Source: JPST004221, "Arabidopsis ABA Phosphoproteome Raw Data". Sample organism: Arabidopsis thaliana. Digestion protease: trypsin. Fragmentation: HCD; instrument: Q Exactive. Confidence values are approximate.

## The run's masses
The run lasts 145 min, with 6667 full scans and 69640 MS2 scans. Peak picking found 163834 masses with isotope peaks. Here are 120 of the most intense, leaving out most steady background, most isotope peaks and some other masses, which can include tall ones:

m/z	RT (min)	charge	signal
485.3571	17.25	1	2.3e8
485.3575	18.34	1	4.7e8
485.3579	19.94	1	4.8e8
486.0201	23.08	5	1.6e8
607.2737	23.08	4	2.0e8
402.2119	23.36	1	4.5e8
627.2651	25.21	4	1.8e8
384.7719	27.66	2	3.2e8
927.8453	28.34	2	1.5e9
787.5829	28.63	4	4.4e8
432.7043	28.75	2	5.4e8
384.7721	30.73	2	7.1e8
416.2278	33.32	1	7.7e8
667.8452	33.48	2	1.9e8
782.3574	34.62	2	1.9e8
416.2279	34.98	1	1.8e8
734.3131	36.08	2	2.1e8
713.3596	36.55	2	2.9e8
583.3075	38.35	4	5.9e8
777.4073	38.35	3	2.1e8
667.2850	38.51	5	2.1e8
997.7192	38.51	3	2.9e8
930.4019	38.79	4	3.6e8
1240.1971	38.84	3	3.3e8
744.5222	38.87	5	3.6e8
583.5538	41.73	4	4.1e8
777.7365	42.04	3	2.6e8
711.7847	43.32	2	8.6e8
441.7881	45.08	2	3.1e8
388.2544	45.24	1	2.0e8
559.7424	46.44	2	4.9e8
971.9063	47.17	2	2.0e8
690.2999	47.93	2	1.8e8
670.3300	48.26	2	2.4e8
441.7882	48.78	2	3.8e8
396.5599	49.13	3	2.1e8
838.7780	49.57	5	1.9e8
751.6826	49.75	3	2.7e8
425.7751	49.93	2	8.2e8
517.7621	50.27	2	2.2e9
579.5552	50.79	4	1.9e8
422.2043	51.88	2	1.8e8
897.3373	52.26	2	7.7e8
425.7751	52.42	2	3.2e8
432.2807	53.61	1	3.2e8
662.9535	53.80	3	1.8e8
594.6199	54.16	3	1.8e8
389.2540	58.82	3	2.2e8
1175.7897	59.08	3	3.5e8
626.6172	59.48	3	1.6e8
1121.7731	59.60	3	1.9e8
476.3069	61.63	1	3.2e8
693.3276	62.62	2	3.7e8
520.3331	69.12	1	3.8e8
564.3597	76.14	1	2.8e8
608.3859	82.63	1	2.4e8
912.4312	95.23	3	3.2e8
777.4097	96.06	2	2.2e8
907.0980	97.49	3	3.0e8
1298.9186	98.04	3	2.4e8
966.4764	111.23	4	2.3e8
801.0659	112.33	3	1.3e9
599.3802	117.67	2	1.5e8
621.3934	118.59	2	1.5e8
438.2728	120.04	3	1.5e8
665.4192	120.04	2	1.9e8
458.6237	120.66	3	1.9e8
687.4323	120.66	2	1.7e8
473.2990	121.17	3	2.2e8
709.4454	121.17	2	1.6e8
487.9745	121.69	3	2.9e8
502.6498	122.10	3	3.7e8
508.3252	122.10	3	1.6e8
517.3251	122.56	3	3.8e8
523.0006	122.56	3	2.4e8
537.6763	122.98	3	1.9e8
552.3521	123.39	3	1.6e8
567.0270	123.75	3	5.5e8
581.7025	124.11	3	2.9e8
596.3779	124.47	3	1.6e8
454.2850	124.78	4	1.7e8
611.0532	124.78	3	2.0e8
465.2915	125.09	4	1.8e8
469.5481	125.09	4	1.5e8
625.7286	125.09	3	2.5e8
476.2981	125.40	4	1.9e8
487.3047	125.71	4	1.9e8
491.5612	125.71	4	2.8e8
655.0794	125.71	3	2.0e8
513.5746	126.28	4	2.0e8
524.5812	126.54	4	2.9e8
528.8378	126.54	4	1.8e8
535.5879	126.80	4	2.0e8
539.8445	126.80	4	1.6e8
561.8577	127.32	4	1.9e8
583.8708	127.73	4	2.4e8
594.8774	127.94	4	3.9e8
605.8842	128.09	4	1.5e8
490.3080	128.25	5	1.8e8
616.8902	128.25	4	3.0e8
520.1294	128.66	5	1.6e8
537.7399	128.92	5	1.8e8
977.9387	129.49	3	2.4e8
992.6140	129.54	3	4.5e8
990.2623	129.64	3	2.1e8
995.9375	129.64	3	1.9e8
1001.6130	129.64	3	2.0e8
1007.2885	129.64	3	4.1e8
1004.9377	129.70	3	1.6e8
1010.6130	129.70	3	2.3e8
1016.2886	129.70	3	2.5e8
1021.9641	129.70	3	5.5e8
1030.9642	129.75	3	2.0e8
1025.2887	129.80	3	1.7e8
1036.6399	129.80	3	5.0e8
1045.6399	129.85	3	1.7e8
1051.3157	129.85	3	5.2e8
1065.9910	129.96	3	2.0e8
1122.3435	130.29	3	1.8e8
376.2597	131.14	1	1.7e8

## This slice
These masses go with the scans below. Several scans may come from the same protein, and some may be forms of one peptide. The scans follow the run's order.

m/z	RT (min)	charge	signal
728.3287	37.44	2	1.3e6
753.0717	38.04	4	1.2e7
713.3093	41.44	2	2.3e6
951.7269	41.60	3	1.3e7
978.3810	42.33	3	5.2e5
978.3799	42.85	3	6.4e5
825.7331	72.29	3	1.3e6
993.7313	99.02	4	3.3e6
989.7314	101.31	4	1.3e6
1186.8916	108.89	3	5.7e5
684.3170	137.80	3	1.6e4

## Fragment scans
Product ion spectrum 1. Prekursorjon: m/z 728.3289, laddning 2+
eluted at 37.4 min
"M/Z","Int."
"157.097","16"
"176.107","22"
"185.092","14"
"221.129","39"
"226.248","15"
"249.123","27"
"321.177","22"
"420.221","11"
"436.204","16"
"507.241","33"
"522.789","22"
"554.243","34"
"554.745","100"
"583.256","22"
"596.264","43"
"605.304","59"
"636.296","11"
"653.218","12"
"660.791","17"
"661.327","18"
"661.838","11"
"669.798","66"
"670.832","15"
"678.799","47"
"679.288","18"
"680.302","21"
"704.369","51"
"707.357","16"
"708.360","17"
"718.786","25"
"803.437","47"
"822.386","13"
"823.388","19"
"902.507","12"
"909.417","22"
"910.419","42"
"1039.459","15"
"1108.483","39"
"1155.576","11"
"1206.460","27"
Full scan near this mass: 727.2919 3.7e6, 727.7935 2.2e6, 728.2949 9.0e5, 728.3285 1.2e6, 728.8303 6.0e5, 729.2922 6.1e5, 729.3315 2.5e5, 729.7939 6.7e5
Assignment: SPSS[Phospho]DVVVGQSTGR (confidence 60%); alternatively SPS[Phospho]SDVVVGQSTGR (confidence 25%); alternatively S[Phospho]PSSDVVVGQSTGR (confidence 5%)
The fragments leave the site open.
Source protein: BED-type domain-containing protein (At3g22220, A0A384LBN2)
Peak labels (top candidate):
| m/z | ion |
|---|---|
| 420.221 | y4+ |
| 605.304 | y6+ |
| 704.369 | y7+ |
| 803.437 | y8+ |
| 902.507 | y9+ |
| 185.092 | b2+ |
| 653.218 | b6+ |
| 157.097 | a2+ |

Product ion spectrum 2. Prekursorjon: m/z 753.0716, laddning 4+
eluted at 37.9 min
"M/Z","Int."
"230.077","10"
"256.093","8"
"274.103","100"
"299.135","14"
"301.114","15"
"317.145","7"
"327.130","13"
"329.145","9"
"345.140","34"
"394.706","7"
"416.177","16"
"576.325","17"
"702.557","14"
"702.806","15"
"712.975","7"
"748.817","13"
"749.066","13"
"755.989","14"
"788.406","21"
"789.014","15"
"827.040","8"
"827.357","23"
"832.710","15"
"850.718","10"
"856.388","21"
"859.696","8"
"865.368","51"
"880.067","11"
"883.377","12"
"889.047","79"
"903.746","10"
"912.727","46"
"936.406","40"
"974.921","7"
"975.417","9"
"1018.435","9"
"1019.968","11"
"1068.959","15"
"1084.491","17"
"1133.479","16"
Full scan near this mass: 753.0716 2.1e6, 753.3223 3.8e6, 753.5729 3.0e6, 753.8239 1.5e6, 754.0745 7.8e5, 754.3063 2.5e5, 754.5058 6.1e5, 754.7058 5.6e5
Assignment: SDAAANDVETSGEHNRPDTSS[Phospho]PDWSKR (confidence 60%); alternatively SDAAANDVETSGEHNRPDT[Phospho]SSPDWSKR (confidence 10%); alternatively SDAAANDVETSGEHNRPDTS[Phospho]SPDWSKR (confidence 10%); alternatively SDAAANDVETS[Phospho]GEHNRPDTSSPDWSKR (confidence 5%)
The fragments leave the site open.
Source protein: RNA-binding motif protein 25 (RBM25, Q8VY15)
Peak labels (top candidate):
| m/z | ion |
|---|---|
| 576.325 | y4+ |
| 788.406 | y6+ |
| 394.706 | y6++ |
| 974.921 | y16++ |
| 1018.435 | y17++ |
| 1068.959 | y18++ |
| 712.975 | y18+++ |
| 1133.479 | y19++ |
| 755.989 | y19+++ |
| 789.014 | y20+++ |
| 827.357 | y21+++ |
| 865.368 | y22+++ |
| 889.047 | y23+++ |
| 912.727 | y24+++ |
| 936.406 | y25+++ |
| 702.557 | y25++++ |
| 274.103 | b3+ |
| 345.140 | b4+ |
| 416.177 | b5+ |
| 1019.968 | y18-H3PO4++ |
| 1084.491 | y19-H3PO4++ |
| 256.093 | b3-H2O+ |
| 327.130 | b4-H2O+ |
| 975.417 | b19-H2O++ |
| 317.145 | a4+ |
| 748.817 | parent-NH3++++ |
| 230.077 | internal-ND |
| 301.114 | internal-AND |
| 329.145 | internal-NDV |
| 702.806 | y25++++ 13C |
| 749.066 | parent-NH3++++ 13C |

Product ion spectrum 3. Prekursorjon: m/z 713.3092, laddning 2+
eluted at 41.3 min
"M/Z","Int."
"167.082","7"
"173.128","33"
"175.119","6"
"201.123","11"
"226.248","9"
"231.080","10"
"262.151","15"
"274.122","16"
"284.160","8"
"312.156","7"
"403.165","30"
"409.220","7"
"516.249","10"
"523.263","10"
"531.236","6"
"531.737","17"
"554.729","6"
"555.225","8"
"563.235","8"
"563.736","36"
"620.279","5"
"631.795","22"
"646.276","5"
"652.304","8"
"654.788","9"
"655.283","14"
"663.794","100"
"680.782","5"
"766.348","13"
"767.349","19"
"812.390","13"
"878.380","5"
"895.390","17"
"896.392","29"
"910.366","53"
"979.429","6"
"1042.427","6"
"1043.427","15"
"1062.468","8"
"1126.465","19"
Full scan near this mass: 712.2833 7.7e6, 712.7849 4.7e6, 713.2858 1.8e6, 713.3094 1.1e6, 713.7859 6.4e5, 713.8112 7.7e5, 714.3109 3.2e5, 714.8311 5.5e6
Assignment: LC[Carbamidomethyl]ELPGSGSNS[Phospho]PK (confidence 55%); alternatively LC[Carbamidomethyl]ELPGS[Phospho]GSNSPK (confidence 15%); alternatively LC[Carbamidomethyl]ELPGSGS[Phospho]NSPK (confidence 15%)
The fragments leave the site open.
Source protein: Carboxyl-terminal-processing peptidase 2, chloroplastic (CTPA2, O23614)
Peak labels (top candidate):
| m/z | ion |
|---|---|
| 910.366 | y9+ |
| 274.122 | b2+ |
| 403.165 | b3+ |
| 516.249 | b4+ |
| 812.390 | y9-H3PO4+ |
| 652.304 | b6-H2O+ |

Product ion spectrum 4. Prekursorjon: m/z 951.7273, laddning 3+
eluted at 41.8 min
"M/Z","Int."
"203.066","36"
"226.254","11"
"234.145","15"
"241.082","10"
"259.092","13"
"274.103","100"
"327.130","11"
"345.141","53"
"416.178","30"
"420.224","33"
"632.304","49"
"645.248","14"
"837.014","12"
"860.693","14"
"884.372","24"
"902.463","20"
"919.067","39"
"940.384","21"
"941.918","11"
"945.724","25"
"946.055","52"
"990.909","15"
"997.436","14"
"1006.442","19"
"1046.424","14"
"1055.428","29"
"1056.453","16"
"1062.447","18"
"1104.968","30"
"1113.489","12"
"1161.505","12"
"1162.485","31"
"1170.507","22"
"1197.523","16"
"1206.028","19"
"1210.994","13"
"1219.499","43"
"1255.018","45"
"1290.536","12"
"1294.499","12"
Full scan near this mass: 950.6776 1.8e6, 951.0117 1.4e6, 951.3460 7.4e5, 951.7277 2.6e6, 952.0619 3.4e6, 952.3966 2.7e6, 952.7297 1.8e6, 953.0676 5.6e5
Assignment: SDAAANDVETSGEHNRPDTSS[Phospho]PDWSK (confidence 65%); alternatively SDAAANDVETSGEHNRPDTS[Phospho]SPDWSK (confidence 10%); alternatively SDAAANDVETS[Phospho]GEHNRPDTSSPDWSK (confidence 5%); alternatively SDAAANDVETSGEHNRPDT[Phospho]SSPDWSK (confidence 5%)
The fragments leave the site open.
Source protein: RNA-binding motif protein 25 (RBM25, Q8VY15)
Peak labels (top candidate):
| m/z | ion |
|---|---|
| 234.145 | y2+ |
| 420.224 | y3+ |
| 632.304 | y5+ |
| 940.384 | y16++ |
| 990.909 | y17++ |
| 1055.428 | y18++ |
| 1104.968 | y19++ |
| 1162.485 | y20++ |
| 1219.499 | y21++ |
| 1255.018 | y22++ |
| 1290.536 | y23++ |
| 860.693 | y23+++ |
| 884.372 | y24+++ |
| 203.066 | b2+ |
| 274.103 | b3+ |
| 345.141 | b4+ |
| 416.178 | b5+ |
| 645.248 | b7+ |
| 941.918 | y17-H3PO4++ |
| 1006.442 | y18-H3PO4++ |
| 1046.424 | y18-H2O++ |
| 1113.489 | y20-H3PO4++ |
| 1170.507 | y21-H3PO4++ |
| 1210.994 | y21-NH3++ |
| 1206.028 | y22-H3PO4++ |
| 327.130 | b4-H2O+ |
| 1062.447 | b21-H3PO4++ |
| 919.067 | parent-H3PO4+++ |
| 945.724 | parent-H2O+++ |
| 946.055 | parent-NH3+++ |

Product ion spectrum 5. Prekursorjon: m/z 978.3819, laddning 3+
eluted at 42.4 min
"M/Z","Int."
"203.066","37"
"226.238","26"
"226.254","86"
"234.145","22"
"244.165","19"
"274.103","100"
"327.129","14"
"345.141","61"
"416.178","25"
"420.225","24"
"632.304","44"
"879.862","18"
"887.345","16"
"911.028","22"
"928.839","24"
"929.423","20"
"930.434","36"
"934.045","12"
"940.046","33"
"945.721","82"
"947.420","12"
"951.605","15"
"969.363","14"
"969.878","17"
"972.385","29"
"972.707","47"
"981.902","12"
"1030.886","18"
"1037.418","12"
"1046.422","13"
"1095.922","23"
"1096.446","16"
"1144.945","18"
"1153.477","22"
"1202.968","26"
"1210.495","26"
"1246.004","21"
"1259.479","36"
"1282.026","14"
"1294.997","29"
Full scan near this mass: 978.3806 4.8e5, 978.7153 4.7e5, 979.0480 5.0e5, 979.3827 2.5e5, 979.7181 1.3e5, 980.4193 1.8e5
Assignment: SDAAANDVETSGEHNRPDTS[Phospho]S[Phospho]PDWSK (confidence 55%); alternatively SDAAANDVETSGEHNRPDT[Phospho]SS[Phospho]PDWSK (confidence 25%)
The fragments leave the site open.
Source protein: RNA-binding motif protein 25 (RBM25, Q8VY15), if the peptide is right
Peak labels (top candidate):
| m/z | ion |
|---|---|
| 234.145 | y2+ |
| 420.225 | y3+ |
| 632.304 | y5+ |
| 1030.886 | y17++ |
| 1144.945 | y19++ |
| 1259.479 | y21++ |
| 1294.997 | y22++ |
| 887.345 | y23+++ |
| 911.028 | y24+++ |
| 203.066 | b2+ |
| 274.103 | b3+ |
| 345.141 | b4+ |
| 416.178 | b5+ |
| 969.363 | y8-H3PO4+ |
| 981.902 | y17-H3PO4++ |
| 1046.422 | y18-H3PO4++ |
| 1153.477 | y20-H3PO4++ |
| 1210.495 | y21-H3PO4++ |
| 1246.004 | y22-H3PO4++ |
| 327.129 | b4-H2O+ |
| 945.721 | parent-H3PO4+++ |
| 972.385 | parent-H2O+++ |
| 972.707 | parent-NH3+++ |

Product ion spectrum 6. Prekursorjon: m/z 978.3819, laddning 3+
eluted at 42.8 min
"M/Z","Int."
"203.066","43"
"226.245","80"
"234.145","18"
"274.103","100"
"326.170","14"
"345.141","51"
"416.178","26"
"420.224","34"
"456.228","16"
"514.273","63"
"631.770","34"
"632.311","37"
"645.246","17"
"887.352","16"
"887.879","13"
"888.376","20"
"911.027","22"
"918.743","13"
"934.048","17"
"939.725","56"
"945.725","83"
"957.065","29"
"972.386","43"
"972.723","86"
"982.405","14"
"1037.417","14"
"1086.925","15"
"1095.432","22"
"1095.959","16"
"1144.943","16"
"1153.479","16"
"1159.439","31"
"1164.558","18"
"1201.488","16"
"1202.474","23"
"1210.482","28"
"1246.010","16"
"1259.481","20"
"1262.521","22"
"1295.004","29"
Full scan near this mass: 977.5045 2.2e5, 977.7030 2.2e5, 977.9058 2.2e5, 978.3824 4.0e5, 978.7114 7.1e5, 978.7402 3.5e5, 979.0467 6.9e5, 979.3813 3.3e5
Assignment: SDAAANDVETSGEHNRPDTS[Phospho]S[Phospho]PDWSK (confidence 45%); alternatively SDAAANDVETSGEHNRPDT[Phospho]SS[Phospho]PDWSK (confidence 20%); alternatively SDAAANDVETS[Phospho]GEHNRPDTSS[Phospho]PDWSK (confidence 5%); alternatively SDAAANDVETSGEHNRPDT[Phospho]S[Phospho]SPDWSK (confidence 5%)
The fragments leave the site open.
Source protein: RNA-binding motif protein 25 (RBM25, Q8VY15), if the peptide is right
Peak labels (top candidate):
| m/z | ion |
|---|---|
| 234.145 | y2+ |
| 420.224 | y3+ |
| 1144.943 | y19++ |
| 1259.481 | y21++ |
| 1295.004 | y22++ |
| 887.352 | y23+++ |
| 911.027 | y24+++ |
| 203.066 | b2+ |
| 274.103 | b3+ |
| 345.141 | b4+ |
| 416.178 | b5+ |
| 645.246 | b7+ |
| 1095.959 | y19-H3PO4++ |
| 1153.479 | y20-H3PO4++ |
| 1246.010 | y22-H3PO4++ |
| 945.725 | parent-H3PO4+++ |
| 972.386 | parent-H2O+++ |
| 972.723 | parent-H2O+++ 13C |

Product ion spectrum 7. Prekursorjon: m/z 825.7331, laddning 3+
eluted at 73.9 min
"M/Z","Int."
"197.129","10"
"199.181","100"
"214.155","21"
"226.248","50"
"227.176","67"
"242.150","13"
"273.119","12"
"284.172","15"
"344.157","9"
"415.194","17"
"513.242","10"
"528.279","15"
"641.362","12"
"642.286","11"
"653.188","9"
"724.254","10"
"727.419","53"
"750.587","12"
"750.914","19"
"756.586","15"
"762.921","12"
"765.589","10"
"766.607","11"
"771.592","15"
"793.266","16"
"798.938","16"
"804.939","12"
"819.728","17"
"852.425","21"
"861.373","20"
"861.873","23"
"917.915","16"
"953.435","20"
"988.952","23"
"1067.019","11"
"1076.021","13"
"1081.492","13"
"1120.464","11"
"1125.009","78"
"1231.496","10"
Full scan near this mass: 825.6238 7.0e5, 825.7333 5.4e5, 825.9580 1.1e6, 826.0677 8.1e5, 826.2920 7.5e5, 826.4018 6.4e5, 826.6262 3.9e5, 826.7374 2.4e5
Assignment: ILSGQAAIGSETVQTS[Phospho]PIENDHK (confidence 90%); alternatively ILSGQAAIGSETVQT[Phospho]SPIENDHK (confidence 5%)
The fragments leave the site open.
Source protein: RNA-binding motif protein 25 (RBM25, Q8VY15)
Peak labels (top candidate):
| m/z | ion |
|---|---|
| 284.172 | y2+ |
| 513.242 | y4+ |
| 642.286 | y5+ |
| 852.425 | y7+ |
| 1120.464 | y9+ |
| 861.373 | y15++ |
| 917.915 | y16++ |
| 953.435 | y17++ |
| 988.952 | y18++ |
| 1081.492 | y20++ |
| 1125.009 | y21++ |
| 227.176 | b2+ |
| 641.362 | b7+ |
| 1231.496 | y10-NH3+ |
| 1076.021 | y21-H3PO4++ |
| 199.181 | a2+ |
| 819.728 | parent-H2O+++ |
| 242.150 | internal-AIG |
| 273.119 | internal-SGQ |
| 344.157 | internal-SGQA |
| 861.873 | y15++ 13C |

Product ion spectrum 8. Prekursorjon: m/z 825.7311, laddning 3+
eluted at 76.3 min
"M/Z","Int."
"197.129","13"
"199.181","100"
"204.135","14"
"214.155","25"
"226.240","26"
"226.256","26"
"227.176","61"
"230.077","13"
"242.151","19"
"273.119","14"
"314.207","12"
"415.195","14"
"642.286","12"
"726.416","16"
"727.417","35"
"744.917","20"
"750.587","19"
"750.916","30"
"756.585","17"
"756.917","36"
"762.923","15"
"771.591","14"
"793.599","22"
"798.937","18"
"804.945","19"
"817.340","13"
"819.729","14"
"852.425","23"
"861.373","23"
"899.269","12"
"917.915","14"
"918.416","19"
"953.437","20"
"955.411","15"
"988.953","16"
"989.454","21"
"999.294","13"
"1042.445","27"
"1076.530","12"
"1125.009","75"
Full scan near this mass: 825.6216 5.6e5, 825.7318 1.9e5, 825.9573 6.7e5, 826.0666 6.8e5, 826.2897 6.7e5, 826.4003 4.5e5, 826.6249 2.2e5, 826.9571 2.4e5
The same precursor as scan 7, but 2 min later. Shared peaks include that scan's b2+, y5+, y7+, y15++, y16++, y17++, y18++ and y21++.
Assignment: ILSGQAAIGSETVQTS[Phospho]PIENDHK (confidence 75%); alternatively ILSGQAAIGSETVQT[Phospho]SPIENDHK (confidence 10%)
The fragments leave the site open.
Source protein: RNA-binding motif protein 25 (RBM25, Q8VY15)
Peak labels (top candidate):
| m/z | ion |
|---|---|
| 642.286 | y5+ |
| 852.425 | y7+ |
| 861.373 | y15++ |
| 917.915 | y16++ |
| 953.437 | y17++ |
| 988.953 | y18++ |
| 1125.009 | y21++ |
| 227.176 | b2+ |
| 314.207 | b3+ |
| 199.181 | a2+ |
| 819.729 | parent-H2O+++ |
| 242.151 | internal-AIG |
| 273.119 | internal-SGQ |
| 918.416 | y16++ 13C |
| 989.454 | y18++ 13C |

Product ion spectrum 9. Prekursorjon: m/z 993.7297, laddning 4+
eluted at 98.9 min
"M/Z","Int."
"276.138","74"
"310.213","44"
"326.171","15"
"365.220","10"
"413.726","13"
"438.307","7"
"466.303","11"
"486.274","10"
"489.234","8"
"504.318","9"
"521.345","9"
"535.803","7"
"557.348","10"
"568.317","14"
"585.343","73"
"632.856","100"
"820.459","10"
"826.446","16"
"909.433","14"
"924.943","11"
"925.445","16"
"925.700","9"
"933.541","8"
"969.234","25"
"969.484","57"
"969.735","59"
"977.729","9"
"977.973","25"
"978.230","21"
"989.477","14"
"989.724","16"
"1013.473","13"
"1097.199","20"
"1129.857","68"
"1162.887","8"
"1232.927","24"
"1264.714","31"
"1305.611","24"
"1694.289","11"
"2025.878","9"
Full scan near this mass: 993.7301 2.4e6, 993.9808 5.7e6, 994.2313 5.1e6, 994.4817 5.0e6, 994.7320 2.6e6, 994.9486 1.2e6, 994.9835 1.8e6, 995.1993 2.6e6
Assignment: M[Oxidation]KPLVPIDYSTEEQEAVAHGGS[Phospho]GNTPPHLALAAEFAK (confidence 45%); alternatively M[Oxidation]KPLVPIDYSTEEQEAVAHGGSGNT[Phospho]PPHLALAAEFAK (confidence 40%)
The fragments leave the site open.
Source protein: RNA-binding motif protein 25 (RBM25, Q8VY15)
Peak labels (top candidate):
| m/z | ion |
|---|---|
| 365.220 | y3+ |
| 820.459 | y8+ |
| 933.541 | y9+ |
| 535.803 | y10++ |
| 1264.714 | y12+ |
| 632.856 | y12++ |
| 909.433 | y18++ |
| 977.973 | y19++ |
| 1013.473 | y20++ |
| 1694.289 | y32++ |
| 1129.857 | y32+++ |
| 1162.887 | y33+++ |
| 1232.927 | y35+++ |
| 924.943 | y35++++ |
| 276.138 | b2+ |
| 486.274 | b4+ |
| 585.343 | b5+ |
| 521.345 | b5-CH4SO+ |
| 568.317 | b5-NH3+ |
| 1305.611 | b25-H3PO4++ |
| 557.348 | a5+ |
| 969.234 | parent-H3PO4++++ |
| 977.729 | parent-CH4SO++++ |
| 989.477 | parent-NH3++++ |
| 310.213 | internal-PLV |
| 326.171 | internal-PID |
| 438.307 | internal-KPLV |
| 489.234 | internal-PIDY |
| 969.484 | parent-H3PO4++++ 13C |
| 969.735 | parent-H3PO4++++ 13C2 |
| 989.724 | parent-NH3++++ 13C |

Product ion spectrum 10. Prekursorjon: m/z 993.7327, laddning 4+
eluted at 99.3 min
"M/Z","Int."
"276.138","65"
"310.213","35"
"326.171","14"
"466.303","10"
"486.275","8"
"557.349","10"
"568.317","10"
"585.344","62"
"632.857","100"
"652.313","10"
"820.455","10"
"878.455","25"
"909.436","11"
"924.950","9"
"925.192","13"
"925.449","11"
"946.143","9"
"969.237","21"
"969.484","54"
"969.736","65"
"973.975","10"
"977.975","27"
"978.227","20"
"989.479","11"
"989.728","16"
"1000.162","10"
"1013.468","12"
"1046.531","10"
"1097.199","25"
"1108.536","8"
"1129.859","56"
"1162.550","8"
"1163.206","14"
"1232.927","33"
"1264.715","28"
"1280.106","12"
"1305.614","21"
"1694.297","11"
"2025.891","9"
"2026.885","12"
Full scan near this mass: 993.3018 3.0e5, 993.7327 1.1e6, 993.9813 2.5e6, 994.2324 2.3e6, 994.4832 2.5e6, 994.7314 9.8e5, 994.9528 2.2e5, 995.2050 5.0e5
Assignment: M[Oxidation]KPLVPIDYSTEEQEAVAHGGS[Phospho]GNTPPHLALAAEFAK (confidence 30%); alternatively M[Oxidation]KPLVPIDYSTEEQEAVAHGGSGNT[Phospho]PPHLALAAEFAK (confidence 30%)
The fragments leave the site open.
Source protein: RNA-binding motif protein 25 (RBM25, Q8VY15), if the peptide is right
Peak labels (top candidate):
| m/z | ion |
|---|---|
| 820.455 | y8+ |
| 1264.715 | y12+ |
| 632.857 | y12++ |
| 909.436 | y18++ |
| 652.313 | y19+++ |
| 1694.297 | y32++ |
| 1129.859 | y32+++ |
| 1232.927 | y35+++ |
| 924.950 | y35++++ |
| 276.138 | b2+ |
| 486.275 | b4+ |
| 585.344 | b5+ |
| 973.975 | b17++ |
| 568.317 | b5-NH3+ |
| 1305.614 | b25-H3PO4++ |
| 557.349 | a5+ |
| 969.237 | parent-H3PO4++++ |
| 989.479 | parent-NH3++++ |
| 310.213 | internal-PLV |
| 326.171 | internal-PID |
| 969.484 | parent-H3PO4++++ 13C |
| 969.736 | parent-H3PO4++++ 13C2 |
| 989.728 | parent-NH3++++ 13C |

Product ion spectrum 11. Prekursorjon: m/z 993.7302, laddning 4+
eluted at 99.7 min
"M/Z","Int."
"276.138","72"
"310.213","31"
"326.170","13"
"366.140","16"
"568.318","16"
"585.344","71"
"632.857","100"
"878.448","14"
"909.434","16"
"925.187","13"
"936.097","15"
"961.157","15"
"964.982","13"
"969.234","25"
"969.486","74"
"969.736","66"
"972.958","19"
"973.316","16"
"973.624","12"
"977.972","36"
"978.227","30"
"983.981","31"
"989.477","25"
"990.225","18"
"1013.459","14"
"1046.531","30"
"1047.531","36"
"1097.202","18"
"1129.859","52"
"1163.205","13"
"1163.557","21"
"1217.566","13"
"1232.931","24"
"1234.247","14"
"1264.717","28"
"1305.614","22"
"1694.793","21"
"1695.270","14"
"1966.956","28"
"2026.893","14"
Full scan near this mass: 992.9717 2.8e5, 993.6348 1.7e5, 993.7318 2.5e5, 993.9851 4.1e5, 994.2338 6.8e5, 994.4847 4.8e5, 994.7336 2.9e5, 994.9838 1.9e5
Assignment: M[Oxidation]KPLVPIDYSTEEQEAVAHGGS[Phospho]GNTPPHLALAAEFAK (confidence 30%); alternatively M[Oxidation]KPLVPIDYSTEEQEAVAHGGSGNT[Phospho]PPHLALAAEFAK (confidence 30%)
The fragments leave the site open.
Source protein: RNA-binding motif protein 25 (RBM25, Q8VY15), if the peptide is right
Peak labels (top candidate):
| m/z | ion |
|---|---|
| 1264.717 | y12+ |
| 632.857 | y12++ |
| 909.434 | y18++ |
| 977.972 | y19++ |
| 1129.859 | y32+++ |
| 1232.931 | y35+++ |
| 276.138 | b2+ |
| 585.344 | b5+ |
| 568.318 | b5-NH3+ |
| 1305.614 | b25-H3PO4++ |
| 969.234 | parent-H3PO4++++ |
| 989.477 | parent-NH3++++ |
| 310.213 | internal-PLV |
| 326.170 | internal-PID |
| 969.486 | parent-H3PO4++++ 13C |
| 969.736 | parent-H3PO4++++ 13C2 |

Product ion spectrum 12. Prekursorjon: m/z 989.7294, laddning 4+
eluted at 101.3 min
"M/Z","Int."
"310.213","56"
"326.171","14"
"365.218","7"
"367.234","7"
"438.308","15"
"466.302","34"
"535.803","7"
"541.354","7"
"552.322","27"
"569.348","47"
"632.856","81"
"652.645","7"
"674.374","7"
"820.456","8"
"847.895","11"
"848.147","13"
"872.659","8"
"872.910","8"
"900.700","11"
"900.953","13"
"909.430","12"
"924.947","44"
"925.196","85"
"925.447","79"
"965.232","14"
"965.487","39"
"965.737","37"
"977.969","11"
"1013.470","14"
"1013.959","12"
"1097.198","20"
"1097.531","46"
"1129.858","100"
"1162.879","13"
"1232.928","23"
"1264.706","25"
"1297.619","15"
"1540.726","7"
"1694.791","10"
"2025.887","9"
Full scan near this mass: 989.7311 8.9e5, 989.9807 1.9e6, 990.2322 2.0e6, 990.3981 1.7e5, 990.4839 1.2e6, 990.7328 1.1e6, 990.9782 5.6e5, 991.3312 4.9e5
Assignment: MKPLVPIDYSTEEQEAVAHGGSGNT[Phospho]PPHLALAAEFAK (confidence 70%); alternatively MKPLVPIDYSTEEQEAVAHGGS[Phospho]GNTPPHLALAAEFAK (confidence 15%)
The fragments leave the site open.
Source protein: RNA-binding motif protein 25 (RBM25, Q8VY15)
Peak labels (top candidate):
| m/z | ion |
|---|---|
| 365.218 | y3+ |
| 820.456 | y8+ |
| 535.803 | y10++ |
| 1264.706 | y12+ |
| 632.856 | y12++ |
| 909.430 | y18++ |
| 977.969 | y19++ |
| 1129.858 | y32+++ |
| 1162.879 | y33+++ |
| 1232.928 | y35+++ |
| 924.947 | y35++++ |
| 569.348 | b5+ |
| 674.374 | y13-H3PO4++ |
| 552.322 | b5-NH3+ |
| 1297.619 | b25-H3PO4++ |
| 541.354 | a5+ |
| 965.232 | parent-H3PO4++++ |
| 310.213 | internal-PLV |
| 326.171 | internal-PID |
| 438.308 | internal-KPLV |
| 925.196 | y35++++ 13C |
| 925.447 | y35++++ 13C2 |
| 965.487 | parent-H3PO4++++ 13C |
| 965.737 | parent-H3PO4++++ 13C2 |

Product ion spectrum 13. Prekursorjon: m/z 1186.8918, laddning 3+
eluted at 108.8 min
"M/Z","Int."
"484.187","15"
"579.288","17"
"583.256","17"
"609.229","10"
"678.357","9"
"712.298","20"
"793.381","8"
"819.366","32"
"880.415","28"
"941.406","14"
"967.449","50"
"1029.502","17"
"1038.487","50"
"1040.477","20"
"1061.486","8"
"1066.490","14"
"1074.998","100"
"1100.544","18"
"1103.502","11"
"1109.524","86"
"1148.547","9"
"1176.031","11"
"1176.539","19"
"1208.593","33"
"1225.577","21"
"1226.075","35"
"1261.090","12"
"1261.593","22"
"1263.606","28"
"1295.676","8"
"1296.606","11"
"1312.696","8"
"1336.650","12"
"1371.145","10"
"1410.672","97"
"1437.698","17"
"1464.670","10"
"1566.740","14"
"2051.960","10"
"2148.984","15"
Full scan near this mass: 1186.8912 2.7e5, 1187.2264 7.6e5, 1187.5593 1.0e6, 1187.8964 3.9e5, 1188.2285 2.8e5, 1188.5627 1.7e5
Assignment: KSS[Phospho]PEPLPIAYFPPC[Carbamidomethyl]EVETQVAASSDVNNGFK (confidence 75%); alternatively KS[Phospho]SPEPLPIAYFPPC[Carbamidomethyl]EVETQVAASSDVNNGFK (confidence 20%)
The fragments leave the site open.
Source protein: BED-type domain-containing protein (At3g22220, A0A384LBN2)
Peak labels (top candidate):
| m/z | ion |
|---|---|
| 579.288 | y5+ |
| 678.357 | y6+ |
| 793.381 | y7+ |
| 880.415 | y8+ |
| 967.449 | y9+ |
| 1038.487 | y10+ |
| 1109.524 | y11+ |
| 1208.593 | y12+ |
| 1336.650 | y13+ |
| 1437.698 | y14+ |
| 1566.740 | y15+ |
| 2148.984 | y20+ |
| 1074.998 | y20++ |
| 609.229 | b5+ |
| 819.366 | b7+ |
| 1029.502 | b9+ |
| 1100.544 | b10+ |
| 1263.606 | b11+ |
| 1410.672 | b12+ |
| 1061.486 | b18++ |
| 1176.031 | b20++ |
| 1225.577 | b21++ |
| 1261.090 | b22++ |
| 1296.606 | b23++ |
| 1066.490 | y20-NH3++ |
| 1312.696 | b12-H3PO4+ |
| 1103.502 | b19-NH3++ |
| 484.187 | internal-PPC[Carbamidomethyl]E |
| 583.256 | internal-PPC[Carbamidomethyl]EV |
| 712.298 | internal-PPC[Carbamidomethyl]EVE |
| 1176.539 | b20++ 13C |
| 1226.075 | b21++ 13C |
| 1261.593 | b22++ 13C |

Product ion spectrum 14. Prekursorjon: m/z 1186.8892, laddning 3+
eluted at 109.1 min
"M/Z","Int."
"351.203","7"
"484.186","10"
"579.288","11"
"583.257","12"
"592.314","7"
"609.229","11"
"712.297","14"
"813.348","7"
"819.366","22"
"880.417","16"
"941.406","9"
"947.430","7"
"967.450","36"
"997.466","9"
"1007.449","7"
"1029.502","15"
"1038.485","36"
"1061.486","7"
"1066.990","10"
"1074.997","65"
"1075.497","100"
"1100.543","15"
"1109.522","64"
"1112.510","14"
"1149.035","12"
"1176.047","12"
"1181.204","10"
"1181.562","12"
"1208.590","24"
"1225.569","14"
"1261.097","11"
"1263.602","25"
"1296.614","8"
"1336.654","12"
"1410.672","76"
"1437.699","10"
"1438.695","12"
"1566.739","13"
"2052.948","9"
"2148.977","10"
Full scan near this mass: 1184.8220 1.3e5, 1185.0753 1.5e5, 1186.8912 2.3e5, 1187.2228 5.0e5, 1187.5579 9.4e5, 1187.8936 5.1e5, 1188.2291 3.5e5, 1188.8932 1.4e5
Assignment: KSS[Phospho]PEPLPIAYFPPC[Carbamidomethyl]EVETQVAASSDVNNGFK (confidence 75%); alternatively KS[Phospho]SPEPLPIAYFPPC[Carbamidomethyl]EVETQVAASSDVNNGFK (confidence 20%)
The fragments leave the site open.
Source protein: BED-type domain-containing protein (At3g22220, A0A384LBN2)
Peak labels (top candidate):
| m/z | ion |
|---|---|
| 351.203 | y3+ |
| 579.288 | y5+ |
| 880.417 | y8+ |
| 967.450 | y9+ |
| 1038.485 | y10+ |
| 1109.522 | y11+ |
| 1208.590 | y12+ |
| 1336.654 | y13+ |
| 1437.699 | y14+ |
| 1566.739 | y15+ |
| 2148.977 | y20+ |
| 1074.997 | y20++ |
| 609.229 | b5+ |
| 819.366 | b7+ |
| 1029.502 | b9+ |
| 1100.543 | b10+ |
| 1263.602 | b11+ |
| 1410.672 | b12+ |
| 947.430 | b16++ |
| 1061.486 | b18++ |
| 1176.047 | b20++ |
| 1225.569 | b21++ |
| 1261.097 | b22++ |
| 1296.614 | b23++ |
| 1181.204 | parent-NH3+++ |
| 484.186 | internal-PPC[Carbamidomethyl]E |
| 583.257 | internal-PPC[Carbamidomethyl]EV |
| 592.314 | internal-PIAYF |
| 712.297 | internal-PPC[Carbamidomethyl]EVE |
| 1075.497 | y20++ 13C |
| 1438.695 | y14+ 13C |

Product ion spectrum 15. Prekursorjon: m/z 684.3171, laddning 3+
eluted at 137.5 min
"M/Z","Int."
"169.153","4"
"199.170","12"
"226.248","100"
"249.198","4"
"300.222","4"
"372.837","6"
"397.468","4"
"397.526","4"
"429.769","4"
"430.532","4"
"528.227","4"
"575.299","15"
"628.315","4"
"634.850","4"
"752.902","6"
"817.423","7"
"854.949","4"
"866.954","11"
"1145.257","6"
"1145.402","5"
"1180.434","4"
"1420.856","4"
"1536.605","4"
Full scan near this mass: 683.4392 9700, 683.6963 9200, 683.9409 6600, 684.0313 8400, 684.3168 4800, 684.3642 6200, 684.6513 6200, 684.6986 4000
Assignment: unknown

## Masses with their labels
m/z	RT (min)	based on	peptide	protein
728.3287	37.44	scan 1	SPSS[Phospho]DVVVGQSTGR (site uncertain)	BED-type domain-containing protein (A0A384LBN2)
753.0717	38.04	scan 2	SDAAANDVETSGEHNRPDTSS[Phospho]PDWSKR (site uncertain)	RBM25
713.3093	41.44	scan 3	LC[Carbamidomethyl]ELPGSGSNS[Phospho]PK (site uncertain)	CTPA2
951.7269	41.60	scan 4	SDAAANDVETSGEHNRPDTSS[Phospho]PDWSK (site uncertain)	RBM25
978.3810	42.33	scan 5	SDAAANDVETSGEHNRPDTS[Phospho]S[Phospho]PDWSK (uncertain)	RBM25, if the peptide is right
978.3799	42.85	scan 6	SDAAANDVETSGEHNRPDTS[Phospho]S[Phospho]PDWSK (only a guess)	RBM25, if the peptide is right
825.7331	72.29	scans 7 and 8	ILSGQAAIGSETVQTS[Phospho]PIENDHK (site uncertain)	RBM25
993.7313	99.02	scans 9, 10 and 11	M[Oxidation]KPLVPIDYSTEEQEAVAHGGS[Phospho]GNTPPHLALAAEFAK (site uncertain)	RBM25
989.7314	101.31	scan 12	MKPLVPIDYSTEEQEAVAHGGSGNT[Phospho]PPHLALAAEFAK (site uncertain)	RBM25
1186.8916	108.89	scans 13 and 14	KSS[Phospho]PEPLPIAYFPPC[Carbamidomethyl]EVETQVAASSDVNNGFK (site uncertain)	BED-type domain-containing protein (A0A384LBN2)
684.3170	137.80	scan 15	unassigned	-

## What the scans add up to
- Scans 1, 13 and 14: 2 peptides of BED-type domain-containing protein (At3g22220, A0A384LBN2). These scans cover residues 91-136 of its 761 residues.
- Scans 2, 4, 7, 8, 9 and 12: 4 peptides of RNA-binding motif protein 25 (RBM25, Q8VY15). These scans cover residues 407-433, 582-604 and 680-716 of its 899 residues. Scans 5, 6, 10 and 11 may belong here too.